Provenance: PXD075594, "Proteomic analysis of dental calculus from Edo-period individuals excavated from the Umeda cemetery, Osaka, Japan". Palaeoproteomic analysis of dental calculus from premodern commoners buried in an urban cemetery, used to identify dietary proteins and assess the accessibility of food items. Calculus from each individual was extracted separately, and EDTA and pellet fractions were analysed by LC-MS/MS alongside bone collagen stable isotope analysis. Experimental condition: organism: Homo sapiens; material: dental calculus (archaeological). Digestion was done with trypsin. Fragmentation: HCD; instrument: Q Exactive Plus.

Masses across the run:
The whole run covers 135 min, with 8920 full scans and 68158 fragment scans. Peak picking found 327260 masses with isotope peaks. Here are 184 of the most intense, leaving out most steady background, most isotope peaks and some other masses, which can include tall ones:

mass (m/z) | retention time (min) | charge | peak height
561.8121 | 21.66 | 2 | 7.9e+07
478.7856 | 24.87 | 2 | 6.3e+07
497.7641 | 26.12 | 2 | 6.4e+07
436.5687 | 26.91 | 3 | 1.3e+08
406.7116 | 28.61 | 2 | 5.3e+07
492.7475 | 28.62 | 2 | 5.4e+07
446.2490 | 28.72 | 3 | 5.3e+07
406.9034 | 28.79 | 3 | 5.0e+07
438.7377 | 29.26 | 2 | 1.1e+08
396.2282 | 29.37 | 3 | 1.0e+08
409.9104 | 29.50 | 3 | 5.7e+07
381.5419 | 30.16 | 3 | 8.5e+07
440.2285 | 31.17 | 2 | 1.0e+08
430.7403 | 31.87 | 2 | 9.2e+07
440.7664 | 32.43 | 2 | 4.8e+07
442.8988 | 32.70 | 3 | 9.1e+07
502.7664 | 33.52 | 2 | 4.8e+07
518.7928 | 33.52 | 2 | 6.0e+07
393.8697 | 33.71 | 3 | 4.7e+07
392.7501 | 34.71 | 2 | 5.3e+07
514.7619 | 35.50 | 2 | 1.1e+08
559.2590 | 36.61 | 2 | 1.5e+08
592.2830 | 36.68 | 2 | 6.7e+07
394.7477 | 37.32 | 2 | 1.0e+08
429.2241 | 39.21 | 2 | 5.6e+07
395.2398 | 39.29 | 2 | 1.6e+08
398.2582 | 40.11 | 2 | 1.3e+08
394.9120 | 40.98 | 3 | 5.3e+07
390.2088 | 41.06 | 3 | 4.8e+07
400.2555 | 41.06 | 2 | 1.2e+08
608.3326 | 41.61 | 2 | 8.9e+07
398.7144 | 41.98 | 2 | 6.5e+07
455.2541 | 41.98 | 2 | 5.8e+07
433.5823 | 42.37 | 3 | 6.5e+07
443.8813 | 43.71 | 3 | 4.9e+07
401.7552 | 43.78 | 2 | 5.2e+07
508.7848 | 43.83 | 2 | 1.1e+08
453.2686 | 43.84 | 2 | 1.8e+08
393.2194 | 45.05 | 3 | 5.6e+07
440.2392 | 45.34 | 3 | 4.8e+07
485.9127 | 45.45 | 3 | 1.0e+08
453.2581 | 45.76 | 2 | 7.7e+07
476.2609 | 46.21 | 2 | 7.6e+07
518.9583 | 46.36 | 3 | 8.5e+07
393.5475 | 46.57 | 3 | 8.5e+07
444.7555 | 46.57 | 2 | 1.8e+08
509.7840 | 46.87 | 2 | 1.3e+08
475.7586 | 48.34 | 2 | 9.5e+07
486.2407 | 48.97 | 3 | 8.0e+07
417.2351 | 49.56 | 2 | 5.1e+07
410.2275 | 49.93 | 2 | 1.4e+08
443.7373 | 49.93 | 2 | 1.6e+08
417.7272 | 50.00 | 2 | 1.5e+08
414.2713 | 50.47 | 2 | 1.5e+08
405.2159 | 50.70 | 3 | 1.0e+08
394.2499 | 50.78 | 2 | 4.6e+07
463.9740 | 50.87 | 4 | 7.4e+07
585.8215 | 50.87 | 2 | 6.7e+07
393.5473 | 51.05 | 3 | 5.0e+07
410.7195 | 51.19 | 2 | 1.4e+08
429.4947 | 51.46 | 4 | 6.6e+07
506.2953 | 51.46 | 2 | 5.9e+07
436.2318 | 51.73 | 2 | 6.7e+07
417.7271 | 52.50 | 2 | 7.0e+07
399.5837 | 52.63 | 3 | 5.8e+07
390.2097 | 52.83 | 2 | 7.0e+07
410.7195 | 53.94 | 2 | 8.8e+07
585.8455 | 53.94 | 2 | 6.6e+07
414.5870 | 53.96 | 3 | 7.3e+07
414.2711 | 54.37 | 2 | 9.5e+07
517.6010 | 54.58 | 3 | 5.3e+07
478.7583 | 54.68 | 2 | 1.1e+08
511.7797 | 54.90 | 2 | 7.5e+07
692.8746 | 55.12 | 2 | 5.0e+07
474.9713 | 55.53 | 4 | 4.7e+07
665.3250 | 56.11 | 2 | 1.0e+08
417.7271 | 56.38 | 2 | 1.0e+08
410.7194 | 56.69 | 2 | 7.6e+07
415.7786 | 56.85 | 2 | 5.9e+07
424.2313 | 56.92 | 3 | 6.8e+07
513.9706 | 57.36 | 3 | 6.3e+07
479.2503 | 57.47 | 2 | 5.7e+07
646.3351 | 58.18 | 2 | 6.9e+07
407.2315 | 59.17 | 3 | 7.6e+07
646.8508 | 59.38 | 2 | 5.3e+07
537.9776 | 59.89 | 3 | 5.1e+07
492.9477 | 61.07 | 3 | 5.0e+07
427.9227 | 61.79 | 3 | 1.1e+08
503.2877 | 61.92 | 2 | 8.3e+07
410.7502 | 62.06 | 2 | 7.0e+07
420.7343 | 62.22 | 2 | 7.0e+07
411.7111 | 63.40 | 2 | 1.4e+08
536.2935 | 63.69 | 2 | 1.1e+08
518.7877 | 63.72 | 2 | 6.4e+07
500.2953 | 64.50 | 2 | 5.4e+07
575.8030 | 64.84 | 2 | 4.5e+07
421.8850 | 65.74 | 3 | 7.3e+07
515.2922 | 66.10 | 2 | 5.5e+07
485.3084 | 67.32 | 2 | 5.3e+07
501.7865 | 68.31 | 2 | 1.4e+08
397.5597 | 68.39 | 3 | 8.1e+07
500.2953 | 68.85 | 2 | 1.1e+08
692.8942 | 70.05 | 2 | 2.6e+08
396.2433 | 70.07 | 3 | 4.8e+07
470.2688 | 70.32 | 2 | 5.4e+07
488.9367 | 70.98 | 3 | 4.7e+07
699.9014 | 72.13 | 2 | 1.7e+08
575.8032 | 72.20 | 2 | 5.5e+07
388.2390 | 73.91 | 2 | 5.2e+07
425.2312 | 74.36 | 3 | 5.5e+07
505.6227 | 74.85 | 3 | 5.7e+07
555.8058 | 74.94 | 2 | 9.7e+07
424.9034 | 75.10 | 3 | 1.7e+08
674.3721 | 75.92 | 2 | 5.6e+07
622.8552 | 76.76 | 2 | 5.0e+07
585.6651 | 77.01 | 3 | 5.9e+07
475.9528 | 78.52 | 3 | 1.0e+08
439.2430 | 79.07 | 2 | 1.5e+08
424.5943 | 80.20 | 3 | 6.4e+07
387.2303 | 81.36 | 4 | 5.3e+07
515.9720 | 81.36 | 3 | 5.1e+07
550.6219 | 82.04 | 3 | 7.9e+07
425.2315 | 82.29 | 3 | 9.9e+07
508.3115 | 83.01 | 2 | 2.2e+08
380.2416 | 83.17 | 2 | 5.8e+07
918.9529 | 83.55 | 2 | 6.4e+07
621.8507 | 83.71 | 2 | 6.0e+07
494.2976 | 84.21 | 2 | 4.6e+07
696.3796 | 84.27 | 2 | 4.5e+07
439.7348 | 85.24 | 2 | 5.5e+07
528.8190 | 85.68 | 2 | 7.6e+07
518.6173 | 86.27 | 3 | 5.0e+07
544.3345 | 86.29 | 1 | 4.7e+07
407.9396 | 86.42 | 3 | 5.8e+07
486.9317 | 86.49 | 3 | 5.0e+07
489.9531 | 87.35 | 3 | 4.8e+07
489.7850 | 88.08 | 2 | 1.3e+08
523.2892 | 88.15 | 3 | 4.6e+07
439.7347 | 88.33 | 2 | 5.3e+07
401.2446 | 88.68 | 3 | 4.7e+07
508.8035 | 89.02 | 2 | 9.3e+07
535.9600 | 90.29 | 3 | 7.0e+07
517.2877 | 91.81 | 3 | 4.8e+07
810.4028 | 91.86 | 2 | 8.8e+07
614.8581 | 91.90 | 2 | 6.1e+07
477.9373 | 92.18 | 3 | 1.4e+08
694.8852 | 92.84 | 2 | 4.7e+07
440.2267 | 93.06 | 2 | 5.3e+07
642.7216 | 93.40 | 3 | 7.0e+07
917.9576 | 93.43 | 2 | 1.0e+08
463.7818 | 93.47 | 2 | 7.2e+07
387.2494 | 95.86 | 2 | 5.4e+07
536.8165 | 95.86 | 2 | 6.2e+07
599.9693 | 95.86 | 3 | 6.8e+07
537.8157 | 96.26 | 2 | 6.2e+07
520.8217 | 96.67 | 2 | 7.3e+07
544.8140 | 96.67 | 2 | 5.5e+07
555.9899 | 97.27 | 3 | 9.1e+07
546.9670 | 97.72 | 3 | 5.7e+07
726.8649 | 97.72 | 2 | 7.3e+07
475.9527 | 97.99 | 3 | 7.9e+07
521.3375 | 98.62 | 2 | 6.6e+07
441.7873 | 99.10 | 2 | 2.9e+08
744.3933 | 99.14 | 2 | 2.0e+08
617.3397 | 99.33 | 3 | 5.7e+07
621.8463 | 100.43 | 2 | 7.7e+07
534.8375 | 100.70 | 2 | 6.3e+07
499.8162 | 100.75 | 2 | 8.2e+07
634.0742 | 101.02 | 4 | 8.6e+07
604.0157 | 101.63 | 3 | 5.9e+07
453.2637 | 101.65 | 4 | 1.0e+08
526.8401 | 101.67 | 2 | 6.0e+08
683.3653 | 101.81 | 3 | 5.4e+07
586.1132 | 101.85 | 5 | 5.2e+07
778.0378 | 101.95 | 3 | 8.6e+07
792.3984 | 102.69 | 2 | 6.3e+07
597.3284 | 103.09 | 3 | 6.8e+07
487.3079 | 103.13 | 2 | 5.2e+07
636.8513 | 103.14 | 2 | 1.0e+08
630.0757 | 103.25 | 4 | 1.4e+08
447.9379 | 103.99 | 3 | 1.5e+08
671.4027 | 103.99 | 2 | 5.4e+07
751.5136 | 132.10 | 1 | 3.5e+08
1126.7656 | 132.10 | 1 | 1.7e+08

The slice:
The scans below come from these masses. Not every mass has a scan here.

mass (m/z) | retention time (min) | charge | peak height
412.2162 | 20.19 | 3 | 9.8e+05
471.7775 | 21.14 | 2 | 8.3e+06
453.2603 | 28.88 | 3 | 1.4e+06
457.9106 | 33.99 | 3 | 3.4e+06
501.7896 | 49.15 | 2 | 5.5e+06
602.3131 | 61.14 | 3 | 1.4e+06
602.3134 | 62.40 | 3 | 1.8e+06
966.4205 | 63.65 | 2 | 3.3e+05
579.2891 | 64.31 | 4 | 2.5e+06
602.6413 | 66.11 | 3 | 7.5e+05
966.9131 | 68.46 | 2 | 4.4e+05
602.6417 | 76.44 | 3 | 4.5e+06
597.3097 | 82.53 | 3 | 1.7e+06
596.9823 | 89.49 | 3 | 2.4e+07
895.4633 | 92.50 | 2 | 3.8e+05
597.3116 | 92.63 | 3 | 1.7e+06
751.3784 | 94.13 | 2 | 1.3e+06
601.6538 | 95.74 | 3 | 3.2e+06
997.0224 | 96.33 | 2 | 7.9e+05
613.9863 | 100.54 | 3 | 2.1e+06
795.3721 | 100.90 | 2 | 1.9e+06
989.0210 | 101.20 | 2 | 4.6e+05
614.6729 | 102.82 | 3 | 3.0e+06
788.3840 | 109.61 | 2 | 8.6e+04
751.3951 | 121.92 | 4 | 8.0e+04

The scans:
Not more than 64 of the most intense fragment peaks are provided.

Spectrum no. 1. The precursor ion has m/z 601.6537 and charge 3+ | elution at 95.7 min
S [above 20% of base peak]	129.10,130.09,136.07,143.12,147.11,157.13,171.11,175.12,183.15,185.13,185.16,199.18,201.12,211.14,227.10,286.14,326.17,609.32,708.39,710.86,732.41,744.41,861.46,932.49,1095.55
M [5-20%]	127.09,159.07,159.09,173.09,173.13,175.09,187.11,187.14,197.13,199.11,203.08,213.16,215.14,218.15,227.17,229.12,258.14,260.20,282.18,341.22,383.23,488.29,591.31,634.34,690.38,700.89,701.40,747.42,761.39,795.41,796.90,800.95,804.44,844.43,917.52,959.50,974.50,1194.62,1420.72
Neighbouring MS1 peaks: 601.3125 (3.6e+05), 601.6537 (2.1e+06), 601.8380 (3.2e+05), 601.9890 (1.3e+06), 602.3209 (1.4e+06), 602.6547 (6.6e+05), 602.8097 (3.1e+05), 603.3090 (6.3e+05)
Putative peptide: no confident match

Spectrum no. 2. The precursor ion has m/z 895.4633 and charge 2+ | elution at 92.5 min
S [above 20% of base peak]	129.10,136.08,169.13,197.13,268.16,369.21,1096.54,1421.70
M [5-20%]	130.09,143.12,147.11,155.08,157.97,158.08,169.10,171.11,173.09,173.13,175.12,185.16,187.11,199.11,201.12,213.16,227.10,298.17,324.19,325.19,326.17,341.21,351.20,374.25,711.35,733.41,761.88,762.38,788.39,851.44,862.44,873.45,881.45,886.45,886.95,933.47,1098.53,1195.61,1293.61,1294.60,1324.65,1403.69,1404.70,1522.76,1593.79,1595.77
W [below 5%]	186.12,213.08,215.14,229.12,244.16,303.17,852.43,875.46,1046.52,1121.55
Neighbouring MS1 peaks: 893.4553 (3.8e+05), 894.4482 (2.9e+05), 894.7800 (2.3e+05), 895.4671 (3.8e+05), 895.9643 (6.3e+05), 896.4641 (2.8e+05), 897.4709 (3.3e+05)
Putative peptide: PVATPEVYAQ[Deamidated]MIDRAK 70%; else PVATPEVYAQ[Deamidated]MLDRAK 25%
The sequence fits with Ile and with Leu.
What each peak is for the leading candidate:
- y_1-H2O, 129.10
- y_1-NH3, 130.09
- immonium Y, 136.08
- internal-VA-CO, 143.12
- y_1, 147.11
- internal-AT-H2O, 155.08
- a_2, 169.13
- internal-VA, 171.11
- internal-AT, 173.09
- b_2, 197.13
- internal-TP, 199.11
- y_2-NH3, 201.12
- internal-PE, 227.10
- internal-EV, 229.12
- b_3, 268.16
- internal-PEV, 326.17
- a_4, 341.21
- b_4-H2O, 351.20
- b_4, 369.21
- y_3, 374.25
- y_12^2, 711.35
- y_6, 733.41
- y_13^2, 761.88
- y_13^2+i, 762.38
- y_14-H2O^2, 788.39
- y_7, 862.44
- parent-H2O^2, 886.45
- parent-NH3^2, 886.95
- y_8, 933.47
- y_9, 1096.54
- y_10, 1195.61
- y_11, 1324.65
- y_12-H2O, 1403.69
- y_12-H2O+i, 1404.70
- y_12, 1421.70
- y_13, 1522.76
- y_14, 1593.79

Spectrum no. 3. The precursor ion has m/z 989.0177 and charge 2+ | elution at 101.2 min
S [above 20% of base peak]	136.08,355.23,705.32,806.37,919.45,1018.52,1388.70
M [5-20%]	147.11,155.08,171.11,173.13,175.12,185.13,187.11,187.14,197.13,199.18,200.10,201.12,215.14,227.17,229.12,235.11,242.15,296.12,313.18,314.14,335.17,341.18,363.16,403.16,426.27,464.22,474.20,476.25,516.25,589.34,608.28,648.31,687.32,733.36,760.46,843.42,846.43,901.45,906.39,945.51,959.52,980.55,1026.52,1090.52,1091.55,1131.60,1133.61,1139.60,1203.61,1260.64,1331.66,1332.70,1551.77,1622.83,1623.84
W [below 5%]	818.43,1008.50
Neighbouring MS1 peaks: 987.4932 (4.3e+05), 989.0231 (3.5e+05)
Putative peptide: IIQAYGAELVLTPGSEGMK 99%
What each peak is:
- immonium Y, 136.08
- y_1, 147.11
- internal-PG, 155.08
- internal-LT-CO, 187.14
- internal-LT-H2O, 197.13
- a_2, 199.18
- internal-QA, 200.10
- internal-LT, 215.14
- b_2, 227.17
- internal-AY, 235.11
- internal-IQ, 242.15
- internal-IQA, 313.18
- y_3, 335.17
- b_3, 355.23
- internal-QAY, 363.16
- b_4, 426.27
- y_4, 464.22
- b_5, 589.34
- y_6, 608.28
- y_7, 705.32
- y_8, 806.37
- a_8, 818.43
- b_8, 846.43
- y_9-H2O, 901.45
- y_9, 919.45
- b_9, 959.52
- y_10, 1018.52
- y_11, 1131.60
- y_12, 1260.64
- y_14, 1388.70
- y_15, 1551.77

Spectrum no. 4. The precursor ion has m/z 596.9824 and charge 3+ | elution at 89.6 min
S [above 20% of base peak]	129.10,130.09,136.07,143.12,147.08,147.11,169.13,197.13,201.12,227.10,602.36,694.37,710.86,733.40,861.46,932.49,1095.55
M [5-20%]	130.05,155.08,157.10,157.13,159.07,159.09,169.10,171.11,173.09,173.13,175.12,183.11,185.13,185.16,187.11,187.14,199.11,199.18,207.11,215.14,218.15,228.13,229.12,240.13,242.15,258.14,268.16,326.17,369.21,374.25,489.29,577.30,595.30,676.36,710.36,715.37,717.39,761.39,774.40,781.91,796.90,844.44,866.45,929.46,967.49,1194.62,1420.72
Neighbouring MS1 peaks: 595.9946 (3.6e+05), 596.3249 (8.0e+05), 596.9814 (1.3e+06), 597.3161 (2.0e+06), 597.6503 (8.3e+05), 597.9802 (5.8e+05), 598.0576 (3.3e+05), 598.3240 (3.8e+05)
Putative peptide: PVATPEVYAQMIDRAK 65%; else PVATPEVYAQMLDRAK 35%
The sequence fits with Ile and with Leu.
What each peak is for the leading candidate:
- y_1-H2O, 129.10
- y_1-NH3, 130.09
- immonium Y, 136.07
- internal-VA-CO, 143.12
- y_1, 147.11
- internal-AT-H2O, 155.08
- a_2, 169.13
- internal-VA, 171.11
- internal-AT, 173.09
- b_2, 197.13
- internal-TP, 199.11
- y_2-NH3, 201.12
- y_2, 218.15
- internal-PE, 227.10
- internal-EV, 229.12
- b_3, 268.16
- internal-PEV, 326.17
- b_4, 369.21
- y_3, 374.25
- b_6-H2O, 577.30
- b_6, 595.30
- y_5, 602.36
- b_7-H2O, 676.36
- b_7, 694.37
- y_12^2, 710.86
- y_6, 733.40
- y_13^2, 761.39
- y_14^2, 796.90
- y_7-NH3, 844.44
- y_7, 861.46
- y_8, 932.49
- y_9, 1095.55
- y_10, 1194.62
- y_12, 1420.72

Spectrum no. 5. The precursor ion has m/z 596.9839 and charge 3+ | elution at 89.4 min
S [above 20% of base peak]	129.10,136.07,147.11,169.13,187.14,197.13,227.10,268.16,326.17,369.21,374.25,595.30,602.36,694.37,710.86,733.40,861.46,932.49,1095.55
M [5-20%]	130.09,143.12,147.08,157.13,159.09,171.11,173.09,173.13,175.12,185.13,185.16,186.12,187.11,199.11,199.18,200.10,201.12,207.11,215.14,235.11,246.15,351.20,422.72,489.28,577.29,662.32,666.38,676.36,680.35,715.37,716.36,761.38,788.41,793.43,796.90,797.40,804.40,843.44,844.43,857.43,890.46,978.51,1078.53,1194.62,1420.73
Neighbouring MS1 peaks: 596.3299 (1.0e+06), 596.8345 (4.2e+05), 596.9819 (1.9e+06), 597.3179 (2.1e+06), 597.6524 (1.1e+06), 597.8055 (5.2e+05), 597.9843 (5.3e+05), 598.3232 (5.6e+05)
Putative peptide: PVATPEVYAQMIDRAK 65%; else PVATPEVYAQMLDRAK 35%
The sequence fits with Ile and with Leu.
What each peak is for the leading candidate:
- y_1-H2O, 129.10
- y_1-NH3, 130.09
- immonium Y, 136.07
- internal-VA-CO, 143.12
- y_1, 147.11
- a_2, 169.13
- internal-VA, 171.11
- internal-AT, 173.09
- b_2, 197.13
- internal-TP, 199.11
- internal-AQ, 200.10
- y_2-NH3, 201.12
- internal-YA-CO, 207.11
- internal-PE, 227.10
- internal-YA, 235.11
- b_3, 268.16
- internal-PEV, 326.17
- b_4-H2O, 351.20
- b_4, 369.21
- y_3, 374.25
- y_7-NH3^2, 422.72
- b_6-H2O, 577.29
- b_6, 595.30
- y_5, 602.36
- b_7-H2O, 676.36
- b_7, 694.37
- y_12^2, 710.86
- y_6, 733.40
- y_13^2, 761.38
- y_14^2, 796.90
- y_14^2+i, 797.40
- y_7-H2O, 843.44
- y_7-NH3, 844.43
- b_8, 857.43
- y_7, 861.46
- y_8, 932.49
- y_9-NH3, 1078.53
- y_9, 1095.55
- y_10, 1194.62
- y_12, 1420.73

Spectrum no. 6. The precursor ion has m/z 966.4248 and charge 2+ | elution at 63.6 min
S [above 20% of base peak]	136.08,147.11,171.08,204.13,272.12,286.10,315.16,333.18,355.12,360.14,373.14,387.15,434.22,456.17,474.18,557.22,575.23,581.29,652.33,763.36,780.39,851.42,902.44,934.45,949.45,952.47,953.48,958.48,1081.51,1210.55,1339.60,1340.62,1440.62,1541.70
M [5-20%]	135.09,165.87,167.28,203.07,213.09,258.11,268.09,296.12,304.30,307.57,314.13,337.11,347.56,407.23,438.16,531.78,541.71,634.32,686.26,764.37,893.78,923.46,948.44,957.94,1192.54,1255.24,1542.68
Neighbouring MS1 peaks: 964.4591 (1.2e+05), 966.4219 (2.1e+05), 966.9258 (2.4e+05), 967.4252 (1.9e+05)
Putative peptide: DSTSTTEEETAQAFTEGK 99%
What each peak is:
- y_1, 147.11
- b_2, 203.07
- y_2, 204.13
- b_3-H2O, 286.10
- y_3-H2O, 315.16
- y_3, 333.18
- internal-TEE, 360.14
- b_4-H2O, 373.14
- y_4, 434.22
- b_5-H2O, 474.18
- b_6-H2O, 575.23
- y_5, 581.29
- y_6-H2O, 634.32
- y_6, 652.33
- y_7-NH3, 763.36
- y_7, 780.39
- y_8, 851.42
- y_9-H2O, 934.45
- y_9, 952.47
- y_10, 1081.51
- y_11-H2O, 1192.54
- y_11, 1210.55
- y_12, 1339.60
- y_13, 1440.62
- y_14, 1541.70

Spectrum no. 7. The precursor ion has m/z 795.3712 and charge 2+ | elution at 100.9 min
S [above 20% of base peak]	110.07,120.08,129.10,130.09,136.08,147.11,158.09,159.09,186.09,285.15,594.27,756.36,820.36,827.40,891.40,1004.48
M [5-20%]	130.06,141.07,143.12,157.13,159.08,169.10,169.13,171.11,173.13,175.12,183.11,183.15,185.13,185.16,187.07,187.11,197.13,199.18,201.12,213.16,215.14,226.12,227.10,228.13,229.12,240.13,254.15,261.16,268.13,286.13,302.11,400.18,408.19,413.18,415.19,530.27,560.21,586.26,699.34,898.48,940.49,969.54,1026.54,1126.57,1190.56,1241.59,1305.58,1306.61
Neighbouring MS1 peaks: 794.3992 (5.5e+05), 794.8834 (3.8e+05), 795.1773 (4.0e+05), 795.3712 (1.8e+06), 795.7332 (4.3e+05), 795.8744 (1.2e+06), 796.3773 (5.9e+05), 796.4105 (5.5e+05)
Putative peptide: NAVDWLAPEWM[Oxidation]NK 99%
What each peak is:
- y_1-H2O, 129.10
- y_1-NH3, 130.09
- internal-AV-CO, 143.12
- y_1, 147.11
- internal-LA-CO, 157.13
- a_2, 158.09
- immonium W, 159.09
- internal-AP, 169.10
- internal-AV, 171.11
- internal-LA, 185.13
- b_2, 186.09
- internal-PE, 227.10
- y_2, 261.16
- b_3-NH3, 268.13
- b_3, 285.15
- internal-DW, 302.11
- b_4, 400.18
- y_3, 408.19
- internal-PEW, 413.18
- internal-DWL, 415.19
- y_4-CH4SO, 530.27
- internal-PEWM[Oxidation], 560.21
- b_5, 586.26
- y_4, 594.27
- b_6, 699.34
- y_6-CH4SO, 756.36
- y_6, 820.36
- y_7-CH4SO, 827.40
- y_7, 891.40
- y_8-CH4SO, 940.49
- y_8, 1004.48
- y_9-CH4SO, 1126.57
- y_9, 1190.56
- y_10-CH4SO, 1241.59
- y_10, 1305.58

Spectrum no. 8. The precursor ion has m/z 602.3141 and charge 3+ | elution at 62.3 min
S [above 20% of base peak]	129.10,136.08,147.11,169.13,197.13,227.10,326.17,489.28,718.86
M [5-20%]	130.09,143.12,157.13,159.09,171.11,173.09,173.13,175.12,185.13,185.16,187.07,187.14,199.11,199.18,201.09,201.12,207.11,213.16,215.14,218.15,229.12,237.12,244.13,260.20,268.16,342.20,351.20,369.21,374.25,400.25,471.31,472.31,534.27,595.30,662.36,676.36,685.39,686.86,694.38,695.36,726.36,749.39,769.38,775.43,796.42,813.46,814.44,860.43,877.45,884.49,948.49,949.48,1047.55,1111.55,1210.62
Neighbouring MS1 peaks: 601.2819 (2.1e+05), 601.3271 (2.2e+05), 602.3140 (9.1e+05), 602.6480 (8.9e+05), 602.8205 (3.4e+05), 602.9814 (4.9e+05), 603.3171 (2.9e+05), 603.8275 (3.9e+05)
Putative peptide: PVATPEVYAQM[Oxidation]IDRAK 65%; else PVATPEVYAQM[Oxidation]LDRAK 35%
The sequence fits with Ile and with Leu.
What each peak is for the leading candidate:
- y_1-H2O, 129.10
- y_1-NH3, 130.09
- immonium Y, 136.08
- internal-VA-CO, 143.12
- y_1, 147.11
- a_2, 169.13
- internal-VA, 171.11
- internal-AT, 173.09
- b_2, 197.13
- internal-TP, 199.11
- y_2-NH3, 201.12
- y_2, 218.15
- internal-PE, 227.10
- internal-EV, 229.12
- b_3, 268.16
- internal-PEV, 326.17
- b_4-H2O, 351.20
- b_4, 369.21
- y_3, 374.25
- y_4, 489.28
- b_6, 595.30
- b_7-H2O, 676.36
- y_12-CH4SO^2, 686.86
- b_7, 694.38
- y_12^2, 718.86
- y_6, 749.39
- y_13^2, 769.38
- y_7-NH3, 860.43
- y_7, 877.45
- y_8-CH4SO, 884.49
- y_8, 948.49
- y_9-CH4SO, 1047.55
- y_9, 1111.55
- y_10, 1210.62

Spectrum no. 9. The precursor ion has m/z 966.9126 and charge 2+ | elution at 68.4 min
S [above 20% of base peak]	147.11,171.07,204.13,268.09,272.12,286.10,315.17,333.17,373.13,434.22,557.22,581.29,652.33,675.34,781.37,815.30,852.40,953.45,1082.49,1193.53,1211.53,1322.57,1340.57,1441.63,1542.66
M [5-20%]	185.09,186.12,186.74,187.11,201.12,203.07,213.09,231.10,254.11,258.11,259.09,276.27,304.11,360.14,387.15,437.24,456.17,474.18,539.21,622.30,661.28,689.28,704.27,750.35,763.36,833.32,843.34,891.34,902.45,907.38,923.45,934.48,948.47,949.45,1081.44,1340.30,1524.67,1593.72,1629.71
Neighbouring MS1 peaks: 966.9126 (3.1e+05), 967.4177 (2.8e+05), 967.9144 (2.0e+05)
Against scan 6, the neutral mass is about 0.98 Da heavier. Shared peaks include that scan's b_2, y_1, y_2, y_3, y_4, y_5 and y_6. Moved by the same mass: that scan's y_7 to 781.37, y_8 to 852.40, y_9 to 953.45, y_10 to 1082.49, y_11 to 1211.53.
Putative peptide: DSTSTTEEETAQ[Deamidated]AFTEGK 99%
What each peak is:
- y_1, 147.11
- y_2-H2O, 186.12
- y_2-NH3, 187.11
- b_2, 203.07
- y_2, 204.13
- internal-TE-H2O, 213.09
- internal-TE, 231.10
- internal-EE, 259.09
- internal-AQ[Deamidated]A, 272.12
- b_3-H2O, 286.10
- b_3, 304.11
- y_3-H2O, 315.17
- y_3, 333.17
- internal-TEE, 360.14
- b_4-H2O, 373.13
- y_4, 434.22
- b_5-H2O, 474.18
- y_5, 581.29
- y_6, 652.33
- b_7-H2O, 704.27
- y_7-H2O, 763.36
- y_7, 781.37
- b_8-H2O, 833.32
- y_8, 852.40
- y_9, 953.45
- y_10, 1082.49
- y_11-H2O, 1193.53
- y_11, 1211.53
- y_12-H2O, 1322.57
- y_12, 1340.57
- y_13, 1441.63
- y_14-H2O, 1524.67
- y_14, 1542.66
- y_15, 1629.71

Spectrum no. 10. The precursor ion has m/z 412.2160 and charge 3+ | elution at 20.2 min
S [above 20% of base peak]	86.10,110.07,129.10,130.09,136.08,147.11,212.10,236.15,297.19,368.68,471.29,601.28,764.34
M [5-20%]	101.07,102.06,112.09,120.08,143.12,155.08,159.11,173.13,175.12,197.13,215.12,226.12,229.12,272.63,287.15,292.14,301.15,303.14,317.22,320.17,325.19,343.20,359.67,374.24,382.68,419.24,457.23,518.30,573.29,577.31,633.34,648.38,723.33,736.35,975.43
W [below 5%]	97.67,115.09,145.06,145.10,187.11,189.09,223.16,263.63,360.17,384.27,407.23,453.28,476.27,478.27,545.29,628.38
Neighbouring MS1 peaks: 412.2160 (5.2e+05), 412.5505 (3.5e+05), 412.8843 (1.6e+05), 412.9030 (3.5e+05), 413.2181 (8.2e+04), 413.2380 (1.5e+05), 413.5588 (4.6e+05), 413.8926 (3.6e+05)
Putative peptide: YRHSGYPGGLK 99%
What each peak is:
- immonium L/I, 86.10
- immonium H, 110.07
- immonium R-NH3, 112.09
- y_1-H2O, 129.10
- y_1-NH3, 130.09
- immonium Y, 136.08
- internal-SG, 145.06
- y_1, 147.11
- internal-PG, 155.08
- y_3^2, 159.11
- internal-PGG, 212.10
- b_3^2, 229.12
- y_5^2, 236.15
- b_4-H2O^2, 263.63
- b_4^2, 272.63
- b_5-H2O^2, 292.14
- b_5^2, 301.15
- b_2-NH3, 303.14
- y_3, 317.22
- b_2, 320.17
- internal-PGGL, 325.19
- y_4, 374.24
- b_6^2, 382.68
- b_3, 457.23
- y_5, 471.29
- a_5, 573.29
- b_5, 601.28
- a_6, 736.35
- b_6, 764.34
- b_9, 975.43

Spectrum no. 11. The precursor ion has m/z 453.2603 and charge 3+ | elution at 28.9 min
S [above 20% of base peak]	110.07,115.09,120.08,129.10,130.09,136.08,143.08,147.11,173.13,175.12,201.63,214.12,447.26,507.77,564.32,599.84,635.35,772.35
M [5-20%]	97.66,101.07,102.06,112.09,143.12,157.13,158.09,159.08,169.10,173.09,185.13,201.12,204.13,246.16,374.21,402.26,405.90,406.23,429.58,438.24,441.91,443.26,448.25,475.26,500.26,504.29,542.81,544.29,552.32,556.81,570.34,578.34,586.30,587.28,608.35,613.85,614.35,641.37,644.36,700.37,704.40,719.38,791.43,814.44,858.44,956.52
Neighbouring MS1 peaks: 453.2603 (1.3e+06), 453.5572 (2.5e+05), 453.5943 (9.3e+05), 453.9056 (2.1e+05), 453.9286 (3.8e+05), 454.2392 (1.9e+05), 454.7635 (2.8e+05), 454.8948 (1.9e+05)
Putative peptide: AAALRSALSDRAR 99%
What each peak is:
- immonium R-NH3, 112.09
- a_2, 115.09
- b_2, 143.08
- internal-AL-CO, 157.13
- y_1-NH3, 158.09
- internal-SA, 159.08
- internal-LS-CO, 173.13
- y_1, 175.12
- internal-AL, 185.13
- internal-LS, 201.12
- y_3^2, 201.63
- b_3, 214.12
- y_2, 246.16
- y_3, 402.26
- y_11^3, 405.90
- y_12^3, 429.58
- y_8^2, 438.24
- parent-H2O^3, 447.26
- y_4-NH3, 500.26
- y_9-NH3^2, 507.77
- b_6-H2O, 552.32
- b_11^2, 556.81
- y_10-NH3^2, 564.32
- y_11-NH3^2, 599.84
- y_11^2, 608.35
- y_12-NH3^2, 635.35
- b_7, 641.37
- y_6-NH3, 700.37
- y_8-NH3, 858.44
- b_10, 956.52

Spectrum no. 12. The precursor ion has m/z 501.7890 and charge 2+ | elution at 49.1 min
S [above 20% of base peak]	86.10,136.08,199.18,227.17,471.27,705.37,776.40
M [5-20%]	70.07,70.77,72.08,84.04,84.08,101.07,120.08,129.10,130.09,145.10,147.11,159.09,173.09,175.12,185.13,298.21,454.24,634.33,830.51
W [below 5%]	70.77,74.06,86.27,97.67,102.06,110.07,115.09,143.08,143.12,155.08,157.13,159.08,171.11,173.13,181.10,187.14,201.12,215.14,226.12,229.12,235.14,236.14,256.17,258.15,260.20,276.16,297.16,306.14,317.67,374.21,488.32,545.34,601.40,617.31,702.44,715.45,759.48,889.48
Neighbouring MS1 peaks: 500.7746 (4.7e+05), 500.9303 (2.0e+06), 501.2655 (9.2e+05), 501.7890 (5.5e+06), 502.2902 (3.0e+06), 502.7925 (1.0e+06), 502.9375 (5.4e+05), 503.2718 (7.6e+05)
Putative peptide: LLAAYPQAR 99%
What each peak is:
- immonium P, 70.07
- immonium Q-NH3, 84.04
- immonium L/I, 86.10
- immonium Q, 101.07
- internal-AA-CO, 115.09
- immonium Y, 136.08
- internal-AA, 143.08
- internal-LA-CO, 157.13
- y_1, 175.12
- internal-LA, 185.13
- a_2, 199.18
- internal-PQ, 226.12
- b_2, 227.17
- y_4^2, 236.14
- internal-LAA, 256.17
- internal-PQA, 297.16
- b_3, 298.21
- internal-AAY, 306.14
- y_5^2, 317.67
- y_3, 374.21
- y_4-NH3, 454.24
- y_4, 471.27
- y_5, 634.33
- y_6, 705.37
- y_7, 776.40
- y_8, 889.48

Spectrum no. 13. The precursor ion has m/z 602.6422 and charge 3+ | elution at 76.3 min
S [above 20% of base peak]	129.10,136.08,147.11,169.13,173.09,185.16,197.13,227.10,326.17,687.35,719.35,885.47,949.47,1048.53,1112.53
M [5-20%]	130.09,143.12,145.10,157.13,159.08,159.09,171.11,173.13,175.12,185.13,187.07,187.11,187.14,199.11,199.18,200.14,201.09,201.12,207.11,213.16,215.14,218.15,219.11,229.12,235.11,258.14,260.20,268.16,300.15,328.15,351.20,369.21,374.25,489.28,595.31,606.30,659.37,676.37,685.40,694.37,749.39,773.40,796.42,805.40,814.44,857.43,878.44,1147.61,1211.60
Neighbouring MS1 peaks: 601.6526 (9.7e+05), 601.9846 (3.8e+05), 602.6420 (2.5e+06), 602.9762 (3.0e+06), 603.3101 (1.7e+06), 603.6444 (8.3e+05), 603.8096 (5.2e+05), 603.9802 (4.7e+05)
Putative peptide: PVATPEVYAQ[Deamidated]M[Oxidation]IDRAK 70%; else PVATPEVYAQ[Deamidated]M[Oxidation]LDRAK 25%
The sequence fits with Ile and with Leu.
What each peak is for the leading candidate:
- y_1-H2O, 129.10
- y_1-NH3, 130.09
- immonium Y, 136.08
- internal-VA-CO, 143.12
- internal-AT-CO, 145.10
- y_1, 147.11
- a_2, 169.13
- internal-VA, 171.11
- internal-AT, 173.09
- b_2, 197.13
- internal-TP, 199.11
- y_2-H2O, 200.14
- internal-AQ[Deamidated], 201.09
- y_2-NH3, 201.12
- internal-YA-CO, 207.11
- y_2, 218.15
- internal-PE, 227.10
- internal-EV, 229.12
- internal-YA, 235.11
- b_3, 268.16
- internal-PEV, 326.17
- internal-TPE, 328.15
- b_4-H2O, 351.20
- b_4, 369.21
- y_3, 374.25
- b_6, 595.31
- y_10^2, 606.30
- b_7-H2O, 676.37
- y_6-CH4SO, 685.40
- y_12-CH4SO^2, 687.35
- b_7, 694.37
- y_12^2, 719.35
- y_6, 749.39
- y_14-CH4SO^2, 773.40
- y_14^2, 805.40
- y_7-CH4SO, 814.44
- b_8, 857.43
- y_7, 878.44
- y_8-CH4SO, 885.47
- y_8, 949.47
- y_9-CH4SO, 1048.53
- y_9, 1112.53
- y_10-CH4SO, 1147.61
- y_10, 1211.60

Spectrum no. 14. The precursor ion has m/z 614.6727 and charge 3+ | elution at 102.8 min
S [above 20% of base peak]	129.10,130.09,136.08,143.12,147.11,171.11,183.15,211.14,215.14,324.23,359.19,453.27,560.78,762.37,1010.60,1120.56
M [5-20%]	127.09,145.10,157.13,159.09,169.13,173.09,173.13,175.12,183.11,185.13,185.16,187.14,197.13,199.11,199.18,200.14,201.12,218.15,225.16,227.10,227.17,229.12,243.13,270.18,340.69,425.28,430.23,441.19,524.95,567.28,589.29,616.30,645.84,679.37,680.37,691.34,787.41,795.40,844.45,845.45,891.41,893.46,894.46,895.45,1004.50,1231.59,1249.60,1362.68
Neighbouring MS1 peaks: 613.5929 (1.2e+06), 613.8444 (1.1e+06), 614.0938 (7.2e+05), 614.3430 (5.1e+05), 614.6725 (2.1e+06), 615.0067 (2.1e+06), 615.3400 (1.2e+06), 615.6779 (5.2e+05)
Putative peptide: GLVPIIEPEVDIHAPDK 99%
What each peak is:
- y_1-H2O, 129.10
- y_1-NH3, 130.09
- a_2, 143.12
- y_1, 147.11
- b_2, 171.11
- b_3, 270.18
- internal-PII, 324.23
- y_6^2, 340.69
- y_3, 359.19
- y_4, 430.23
- internal-PEVD, 441.19
- internal-PIIE, 453.27
- y_14^3, 524.95
- y_10^2, 560.78
- y_5, 567.28
- y_11-H2O^2, 616.30
- internal-PIIEPE, 679.37
- y_6, 680.37
- internal-PEVDIH, 691.34
- y_7, 795.40
- y_8, 894.46
- y_10, 1120.56
- y_11-H2O, 1231.59
- y_11, 1249.60
- y_12, 1362.68

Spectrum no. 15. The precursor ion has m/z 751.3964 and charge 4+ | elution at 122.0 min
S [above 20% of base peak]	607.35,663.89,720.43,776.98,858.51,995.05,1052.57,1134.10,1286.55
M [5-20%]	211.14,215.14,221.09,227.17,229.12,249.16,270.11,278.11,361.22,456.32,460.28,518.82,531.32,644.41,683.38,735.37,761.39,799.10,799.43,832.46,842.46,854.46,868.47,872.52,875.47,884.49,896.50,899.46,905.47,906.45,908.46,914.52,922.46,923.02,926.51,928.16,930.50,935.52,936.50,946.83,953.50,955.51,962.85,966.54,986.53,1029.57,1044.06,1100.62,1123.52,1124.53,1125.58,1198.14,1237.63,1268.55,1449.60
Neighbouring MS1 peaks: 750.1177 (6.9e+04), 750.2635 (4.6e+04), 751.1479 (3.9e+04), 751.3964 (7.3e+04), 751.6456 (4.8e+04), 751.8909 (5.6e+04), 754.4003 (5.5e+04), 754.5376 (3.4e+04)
Putative peptide: YGGTEVKYDGSEYLLLNARDILAVVSR with an M+1 precursor 99%
What each peak is:
- b_2, 221.09
- internal-LL, 227.17
- internal-EV, 229.12
- b_3, 278.11
- y_3, 361.22
- y_4, 460.28
- y_5, 531.32
- y_11^2, 607.35
- y_6, 644.41
- y_12^2, 663.89
- y_13^2, 720.43
- b_7, 735.37
- y_14^2, 776.98
- y_21^3, 799.10
- y_21^3+i, 799.43
- y_15^2, 858.51
- y_8, 872.52
- y_16-NH3^2, 914.52
- y_16^2, 923.02
- y_26^3, 946.83
- y_17^2, 966.54
- y_18-NH3^2, 986.53
- y_18^2, 995.05
- y_19-NH3^2, 1044.06
- y_19^2, 1052.57
- y_20-NH3^2, 1125.58
- y_20^2, 1134.10
- y_21^2, 1198.14
- b_12-H2O, 1268.55
- b_12, 1286.55
- b_13, 1449.60

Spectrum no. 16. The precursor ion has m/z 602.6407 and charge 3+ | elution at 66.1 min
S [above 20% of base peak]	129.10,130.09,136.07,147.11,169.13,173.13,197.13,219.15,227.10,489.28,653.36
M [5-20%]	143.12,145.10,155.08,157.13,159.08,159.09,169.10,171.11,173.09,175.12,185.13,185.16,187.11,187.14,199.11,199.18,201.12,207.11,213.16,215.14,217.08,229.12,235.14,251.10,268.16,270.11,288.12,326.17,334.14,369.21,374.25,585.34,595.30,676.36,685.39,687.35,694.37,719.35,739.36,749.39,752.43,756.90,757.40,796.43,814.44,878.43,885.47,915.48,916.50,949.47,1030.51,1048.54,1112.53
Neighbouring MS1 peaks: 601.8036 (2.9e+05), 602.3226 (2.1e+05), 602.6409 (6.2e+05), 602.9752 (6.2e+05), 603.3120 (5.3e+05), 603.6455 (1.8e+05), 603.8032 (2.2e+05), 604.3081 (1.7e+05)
Putative peptide: PVATPEVYAQ[Deamidated]M[Oxidation]IDRAK 70%; else PVATPEVYAQ[Deamidated]M[Oxidation]LDRAK 25%
The sequence fits with Ile and with Leu.
What each peak is for the leading candidate:
- y_1-H2O, 129.10
- y_1-NH3, 130.09
- immonium Y, 136.07
- internal-VA-CO, 143.12
- internal-AT-CO, 145.10
- y_1, 147.11
- internal-AT-H2O, 155.08
- a_2, 169.13
- internal-VA, 171.11
- internal-AT, 173.09
- b_2, 197.13
- internal-TP, 199.11
- y_2-NH3, 201.12
- internal-PE, 227.10
- internal-EV, 229.12
- b_3, 268.16
- internal-PEV, 326.17
- b_4, 369.21
- y_3, 374.25
- y_4, 489.28
- y_5-NH3, 585.34
- b_6, 595.30
- b_7-H2O, 676.36
- y_12-CH4SO^2, 687.35
- b_7, 694.37
- y_12^2, 719.35
- y_6, 749.39
- y_7-CH4SO, 814.44
- y_7, 878.43
- y_8-CH4SO, 885.47
- y_8, 949.47
- y_9-CH4SO, 1048.54
- y_9, 1112.53

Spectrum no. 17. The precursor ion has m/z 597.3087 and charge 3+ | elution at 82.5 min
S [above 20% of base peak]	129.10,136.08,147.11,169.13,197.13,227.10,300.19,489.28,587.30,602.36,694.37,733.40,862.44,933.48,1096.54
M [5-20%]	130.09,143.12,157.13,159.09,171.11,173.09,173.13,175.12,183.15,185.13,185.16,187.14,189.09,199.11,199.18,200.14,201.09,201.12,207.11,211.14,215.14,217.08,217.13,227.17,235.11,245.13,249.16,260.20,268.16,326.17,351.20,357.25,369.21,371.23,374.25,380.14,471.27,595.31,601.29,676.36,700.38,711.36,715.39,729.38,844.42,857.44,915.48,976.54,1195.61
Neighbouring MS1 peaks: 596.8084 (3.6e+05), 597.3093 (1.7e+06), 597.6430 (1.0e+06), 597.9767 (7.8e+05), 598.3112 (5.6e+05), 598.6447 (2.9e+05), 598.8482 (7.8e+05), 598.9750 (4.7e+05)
Putative peptide: PVATPEVYAQ[Deamidated]MIDRAK 70%; else PVATPEVYAQ[Deamidated]MLDRAK 25%
The sequence fits with Ile and with Leu.
What each peak is for the leading candidate:
- y_1-H2O, 129.10
- y_1-NH3, 130.09
- immonium Y, 136.08
- internal-VA-CO, 143.12
- y_1, 147.11
- a_2, 169.13
- internal-VA, 171.11
- internal-AT, 173.09
- b_2, 197.13
- internal-TP, 199.11
- y_2-H2O, 200.14
- internal-AQ[Deamidated], 201.09
- y_2-NH3, 201.12
- internal-YA-CO, 207.11
- internal-PE, 227.10
- internal-YA, 235.11
- internal-MI, 245.13
- b_3, 268.16
- internal-PEV, 326.17
- b_4-H2O, 351.20
- b_4, 369.21
- y_3, 374.25
- y_4-H2O, 471.27
- y_4, 489.28
- b_6, 595.31
- y_5, 602.36
- b_7-H2O, 676.36
- b_7, 694.37
- y_12^2, 711.36
- y_6-H2O, 715.39
- y_6, 733.40
- b_8, 857.44
- y_7, 862.44
- y_8, 933.48
- y_9, 1096.54
- y_10, 1195.61

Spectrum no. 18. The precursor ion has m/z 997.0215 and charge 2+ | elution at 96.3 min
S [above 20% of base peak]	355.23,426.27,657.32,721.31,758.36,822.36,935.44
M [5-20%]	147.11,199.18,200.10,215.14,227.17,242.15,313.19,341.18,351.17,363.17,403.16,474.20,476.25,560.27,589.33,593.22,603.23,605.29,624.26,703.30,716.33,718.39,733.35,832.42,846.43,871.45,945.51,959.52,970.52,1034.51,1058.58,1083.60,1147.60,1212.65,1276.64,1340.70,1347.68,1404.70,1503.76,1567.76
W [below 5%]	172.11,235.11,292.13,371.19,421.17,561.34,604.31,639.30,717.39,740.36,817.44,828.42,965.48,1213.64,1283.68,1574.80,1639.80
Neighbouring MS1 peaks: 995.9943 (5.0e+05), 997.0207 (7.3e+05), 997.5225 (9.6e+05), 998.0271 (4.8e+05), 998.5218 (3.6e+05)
Relative to scan 3, the neutral mass is about 16.01 Da heavier. Recurring here: that scan's b_2, b_3, b_4, b_5, b_8, b_9 and y_1. Shifted by that mass: that scan's y_7 to 721.31, y_8 to 822.36, y_9 to 935.44, y_10 to 1034.51, y_11 to 1147.60.
Putative peptide: IIQAYGAELVLTPGSEGM[Oxidation]K 99%
What each peak is:
- y_1, 147.11
- internal-QA-CO, 172.11
- a_2, 199.18
- internal-QA, 200.10
- internal-LT, 215.14
- b_2, 227.17
- internal-AY, 235.11
- internal-IQ, 242.15
- internal-AYG, 292.13
- internal-IQA, 313.19
- y_3, 351.17
- b_3, 355.23
- internal-QAY, 363.17
- internal-GAEL, 371.19
- internal-YGAE, 421.17
- b_4, 426.27
- internal-IQAY, 476.25
- y_6-CH4SO, 560.27
- b_5, 589.33
- y_6, 624.26
- y_7-CH4SO, 657.32
- y_7-H2O, 703.30
- b_7, 717.39
- y_7, 721.31
- y_8-CH4SO, 758.36
- y_8, 822.36
- b_8-H2O, 828.42
- b_8, 846.43
- y_9-CH4SO, 871.45
- y_9, 935.44
- b_9, 959.52
- y_10-CH4SO, 970.52
- y_10, 1034.51
- b_10, 1058.58
- y_11-CH4SO, 1083.60
- y_11, 1147.60
- y_12, 1276.64
- y_13-CH4SO, 1283.68
- y_14-CH4SO, 1340.70
- y_13, 1347.68
- y_14, 1404.70
- y_15-CH4SO, 1503.76
- y_15, 1567.76
- y_16-CH4SO, 1574.80

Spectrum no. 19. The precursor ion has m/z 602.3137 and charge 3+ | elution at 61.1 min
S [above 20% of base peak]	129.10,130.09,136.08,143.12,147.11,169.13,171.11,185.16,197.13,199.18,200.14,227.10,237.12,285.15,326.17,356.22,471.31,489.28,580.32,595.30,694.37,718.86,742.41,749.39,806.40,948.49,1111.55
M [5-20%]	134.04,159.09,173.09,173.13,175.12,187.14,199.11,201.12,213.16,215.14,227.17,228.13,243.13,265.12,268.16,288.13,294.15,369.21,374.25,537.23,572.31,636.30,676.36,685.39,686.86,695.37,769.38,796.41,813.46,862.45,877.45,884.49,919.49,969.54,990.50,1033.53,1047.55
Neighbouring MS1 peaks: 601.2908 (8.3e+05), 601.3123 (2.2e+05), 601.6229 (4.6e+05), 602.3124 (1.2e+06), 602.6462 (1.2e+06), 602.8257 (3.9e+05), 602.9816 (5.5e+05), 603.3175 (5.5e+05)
Putative peptide: PVATPEVYAQM[Oxidation]IDRAK 65%; else PVATPEVYAQM[Oxidation]LDRAK 35%
The sequence fits with Ile and with Leu.
What each peak is for the leading candidate:
- y_1-H2O, 129.10
- y_1-NH3, 130.09
- immonium Y, 136.08
- y_1, 147.11
- a_2, 169.13
- b_2, 197.13
- y_2-H2O, 200.14
- y_2-NH3, 201.12
- b_3, 268.16
- internal-PEV, 326.17
- b_4, 369.21
- y_3, 374.25
- y_4, 489.28
- b_6, 595.30
- b_7-H2O, 676.36
- y_6-CH4SO, 685.39
- y_12-CH4SO^2, 686.86
- b_7, 694.37
- y_12^2, 718.86
- y_6, 749.39
- y_13^2, 769.38
- y_7-CH4SO, 813.46
- y_7, 877.45
- y_8-CH4SO, 884.49
- y_8, 948.49
- y_9-CH4SO, 1047.55
- y_9, 1111.55

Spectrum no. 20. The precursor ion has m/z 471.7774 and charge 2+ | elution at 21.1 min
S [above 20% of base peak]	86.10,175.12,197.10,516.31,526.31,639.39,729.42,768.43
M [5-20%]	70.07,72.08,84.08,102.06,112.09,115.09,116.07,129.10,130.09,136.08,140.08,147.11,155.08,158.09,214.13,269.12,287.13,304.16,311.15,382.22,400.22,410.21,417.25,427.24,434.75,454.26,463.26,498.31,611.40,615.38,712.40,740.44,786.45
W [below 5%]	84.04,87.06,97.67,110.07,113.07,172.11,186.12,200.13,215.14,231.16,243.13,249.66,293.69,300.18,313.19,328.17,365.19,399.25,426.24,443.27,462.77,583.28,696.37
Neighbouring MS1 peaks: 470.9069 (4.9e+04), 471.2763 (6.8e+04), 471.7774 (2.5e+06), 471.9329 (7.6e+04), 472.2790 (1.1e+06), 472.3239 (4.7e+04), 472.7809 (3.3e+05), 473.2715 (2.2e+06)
Putative peptide: GRNVVLER 99%
What each peak is:
- immonium V, 72.08
- immonium E-H2O, 84.04
- immonium L/I, 86.10
- immonium N, 87.06
- immonium E, 102.06
- immonium R-NH3, 112.09
- y_1-NH3, 158.09
- y_1, 175.12
- b_2-NH3, 197.10
- b_2, 214.13
- internal-LE-CO, 215.14
- internal-LE, 243.13
- y_2-NH3, 287.13
- a_3, 300.18
- y_2, 304.16
- b_3-NH3, 311.15
- internal-NVV, 313.19
- b_3, 328.17
- a_4, 399.25
- y_3-NH3, 400.22
- b_4-NH3, 410.21
- y_3, 417.25
- b_4, 427.24
- y_7-NH3^2, 434.75
- y_7^2, 443.27
- parent-H2O^2, 462.77
- parent-NH3^2, 463.26
- a_5, 498.31
- y_4, 516.31
- b_5, 526.31
- a_6, 611.40
- y_5, 615.38
- b_6, 639.39
- y_6-NH3, 712.40
- y_6, 729.42
- a_7, 740.44
- b_7, 768.43

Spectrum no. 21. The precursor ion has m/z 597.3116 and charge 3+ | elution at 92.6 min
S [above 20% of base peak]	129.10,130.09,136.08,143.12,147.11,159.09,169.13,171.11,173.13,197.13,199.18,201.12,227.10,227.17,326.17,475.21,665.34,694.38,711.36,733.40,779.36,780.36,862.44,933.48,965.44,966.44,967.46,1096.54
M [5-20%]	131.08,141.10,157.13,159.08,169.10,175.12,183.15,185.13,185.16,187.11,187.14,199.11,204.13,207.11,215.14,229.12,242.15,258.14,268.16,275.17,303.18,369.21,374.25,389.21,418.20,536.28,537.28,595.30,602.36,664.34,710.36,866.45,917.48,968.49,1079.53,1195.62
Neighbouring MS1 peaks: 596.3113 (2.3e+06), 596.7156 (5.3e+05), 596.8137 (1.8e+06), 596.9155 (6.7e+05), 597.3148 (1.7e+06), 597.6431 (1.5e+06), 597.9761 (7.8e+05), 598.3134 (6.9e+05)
Putative peptide: PVATPEVYAQ[Deamidated]MIDRAK 70%; else PVATPEVYAQ[Deamidated]MLDRAK 25%
The sequence fits with Ile and with Leu.
What each peak is for the leading candidate:
- y_1-H2O, 129.10
- y_1-NH3, 130.09
- immonium Y, 136.08
- y_1, 147.11
- a_2, 169.13
- b_2, 197.13
- y_2-NH3, 201.12
- b_3, 268.16
- internal-PEV, 326.17
- b_4, 369.21
- y_3, 374.25
- b_6, 595.30
- y_5, 602.36
- b_7, 694.38
- y_12^2, 711.36
- y_6, 733.40
- y_7, 862.44
- y_8, 933.48
- y_9, 1096.54
- y_10, 1195.62

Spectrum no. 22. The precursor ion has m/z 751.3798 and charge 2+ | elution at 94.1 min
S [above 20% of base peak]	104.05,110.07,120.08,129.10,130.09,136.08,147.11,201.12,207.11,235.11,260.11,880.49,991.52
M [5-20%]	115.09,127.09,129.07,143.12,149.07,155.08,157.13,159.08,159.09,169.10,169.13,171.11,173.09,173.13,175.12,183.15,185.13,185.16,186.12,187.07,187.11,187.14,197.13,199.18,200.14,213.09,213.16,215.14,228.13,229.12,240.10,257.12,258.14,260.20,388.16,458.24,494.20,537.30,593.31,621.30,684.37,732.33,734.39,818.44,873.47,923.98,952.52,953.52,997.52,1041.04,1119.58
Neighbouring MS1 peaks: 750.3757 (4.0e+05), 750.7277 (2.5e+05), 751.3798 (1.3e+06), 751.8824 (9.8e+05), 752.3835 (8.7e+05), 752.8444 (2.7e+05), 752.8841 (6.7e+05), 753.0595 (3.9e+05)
Putative peptide: YAMQQPVFNYIK 99%
What each peak is:
- immonium M, 104.05
- immonium F, 120.08
- y_1-H2O, 129.10
- y_1-NH3, 130.09
- immonium Y, 136.08
- y_1, 147.11
- internal-PV-CO, 169.13
- internal-PV, 197.13
- a_2, 207.11
- b_2, 235.11
- internal-QQ, 257.12
- internal-MQ, 260.11
- y_2, 260.20
- internal-MQQ, 388.16
- internal-PVFN, 458.24
- b_4, 494.20
- y_4, 537.30
- internal-PVFNY, 621.30
- y_5, 684.37
- y_7, 880.49
- y_8-NH3, 991.52
- y_9-NH3, 1119.58

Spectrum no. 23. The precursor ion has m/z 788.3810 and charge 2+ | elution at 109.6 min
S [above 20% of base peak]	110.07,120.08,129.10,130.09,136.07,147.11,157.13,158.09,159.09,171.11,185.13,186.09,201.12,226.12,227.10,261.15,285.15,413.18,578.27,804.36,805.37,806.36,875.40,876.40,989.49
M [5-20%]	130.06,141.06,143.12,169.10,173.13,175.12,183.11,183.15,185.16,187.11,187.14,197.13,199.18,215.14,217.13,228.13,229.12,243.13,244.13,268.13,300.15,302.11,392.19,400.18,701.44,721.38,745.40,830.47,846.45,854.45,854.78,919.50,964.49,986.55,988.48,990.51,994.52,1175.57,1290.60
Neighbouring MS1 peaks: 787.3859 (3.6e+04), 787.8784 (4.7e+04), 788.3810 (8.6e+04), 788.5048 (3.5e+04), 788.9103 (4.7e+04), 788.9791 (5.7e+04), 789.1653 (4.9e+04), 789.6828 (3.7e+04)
Putative peptide: NAVDWLAPEWMNK with an M+2 precursor 99%
What each peak is:
- y_1-H2O, 129.10
- y_1-NH3, 130.09
- y_1, 147.11
- a_2, 158.09
- immonium W, 159.09
- b_2, 186.09
- y_2-NH3, 244.13
- y_2, 261.15
- b_3-NH3, 268.13
- b_3, 285.15
- y_3, 392.19
- b_4, 400.18
- internal-PEW, 413.18
- y_4, 578.27
- y_6, 804.36
- y_6+i, 805.37
- y_7, 875.40
- y_7+i, 876.40
- y_8, 988.48
- y_8+i, 989.49

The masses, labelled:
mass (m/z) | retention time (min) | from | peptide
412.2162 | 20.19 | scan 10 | YRHSGYPGGLK
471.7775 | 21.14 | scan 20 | GRNVVLER
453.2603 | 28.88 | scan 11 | AAALRSALSDRAR
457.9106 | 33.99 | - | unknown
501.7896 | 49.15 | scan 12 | LLAAYPQAR
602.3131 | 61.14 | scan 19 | PVATPEVYAQM[Oxidation]IDRAK (I or L uncertain)
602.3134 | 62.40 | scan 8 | PVATPEVYAQM[Oxidation]IDRAK (I or L uncertain)
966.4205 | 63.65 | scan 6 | DSTSTTEEETAQAFTEGK
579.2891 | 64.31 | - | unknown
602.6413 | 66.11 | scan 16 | PVATPEVYAQ[Deamidated]M[Oxidation]IDRAK (I or L uncertain)
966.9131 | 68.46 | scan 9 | DSTSTTEEETAQ[Deamidated]AFTEGK
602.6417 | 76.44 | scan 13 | PVATPEVYAQ[Deamidated]M[Oxidation]IDRAK (I or L uncertain)
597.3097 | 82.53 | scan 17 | PVATPEVYAQ[Deamidated]MIDRAK (I or L uncertain)
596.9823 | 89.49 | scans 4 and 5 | PVATPEVYAQMIDRAK (I or L uncertain)
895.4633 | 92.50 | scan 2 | PVATPEVYAQ[Deamidated]MIDRAK (I or L uncertain)
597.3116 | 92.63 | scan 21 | PVATPEVYAQ[Deamidated]MIDRAK (I or L uncertain)
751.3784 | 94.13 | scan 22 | YAMQQPVFNYIK
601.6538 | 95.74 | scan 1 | unknown
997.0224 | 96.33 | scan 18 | IIQAYGAELVLTPGSEGM[Oxidation]K
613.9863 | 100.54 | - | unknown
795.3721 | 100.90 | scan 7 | NAVDWLAPEWM[Oxidation]NK
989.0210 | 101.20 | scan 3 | IIQAYGAELVLTPGSEGMK
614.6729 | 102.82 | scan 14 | GLVPIIEPEVDIHAPDK
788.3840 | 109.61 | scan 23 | NAVDWLAPEWMNK with an M+2 precursor
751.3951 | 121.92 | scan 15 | YGGTEVKYDGSEYLLLNARDILAVVSR with an M+1 precursor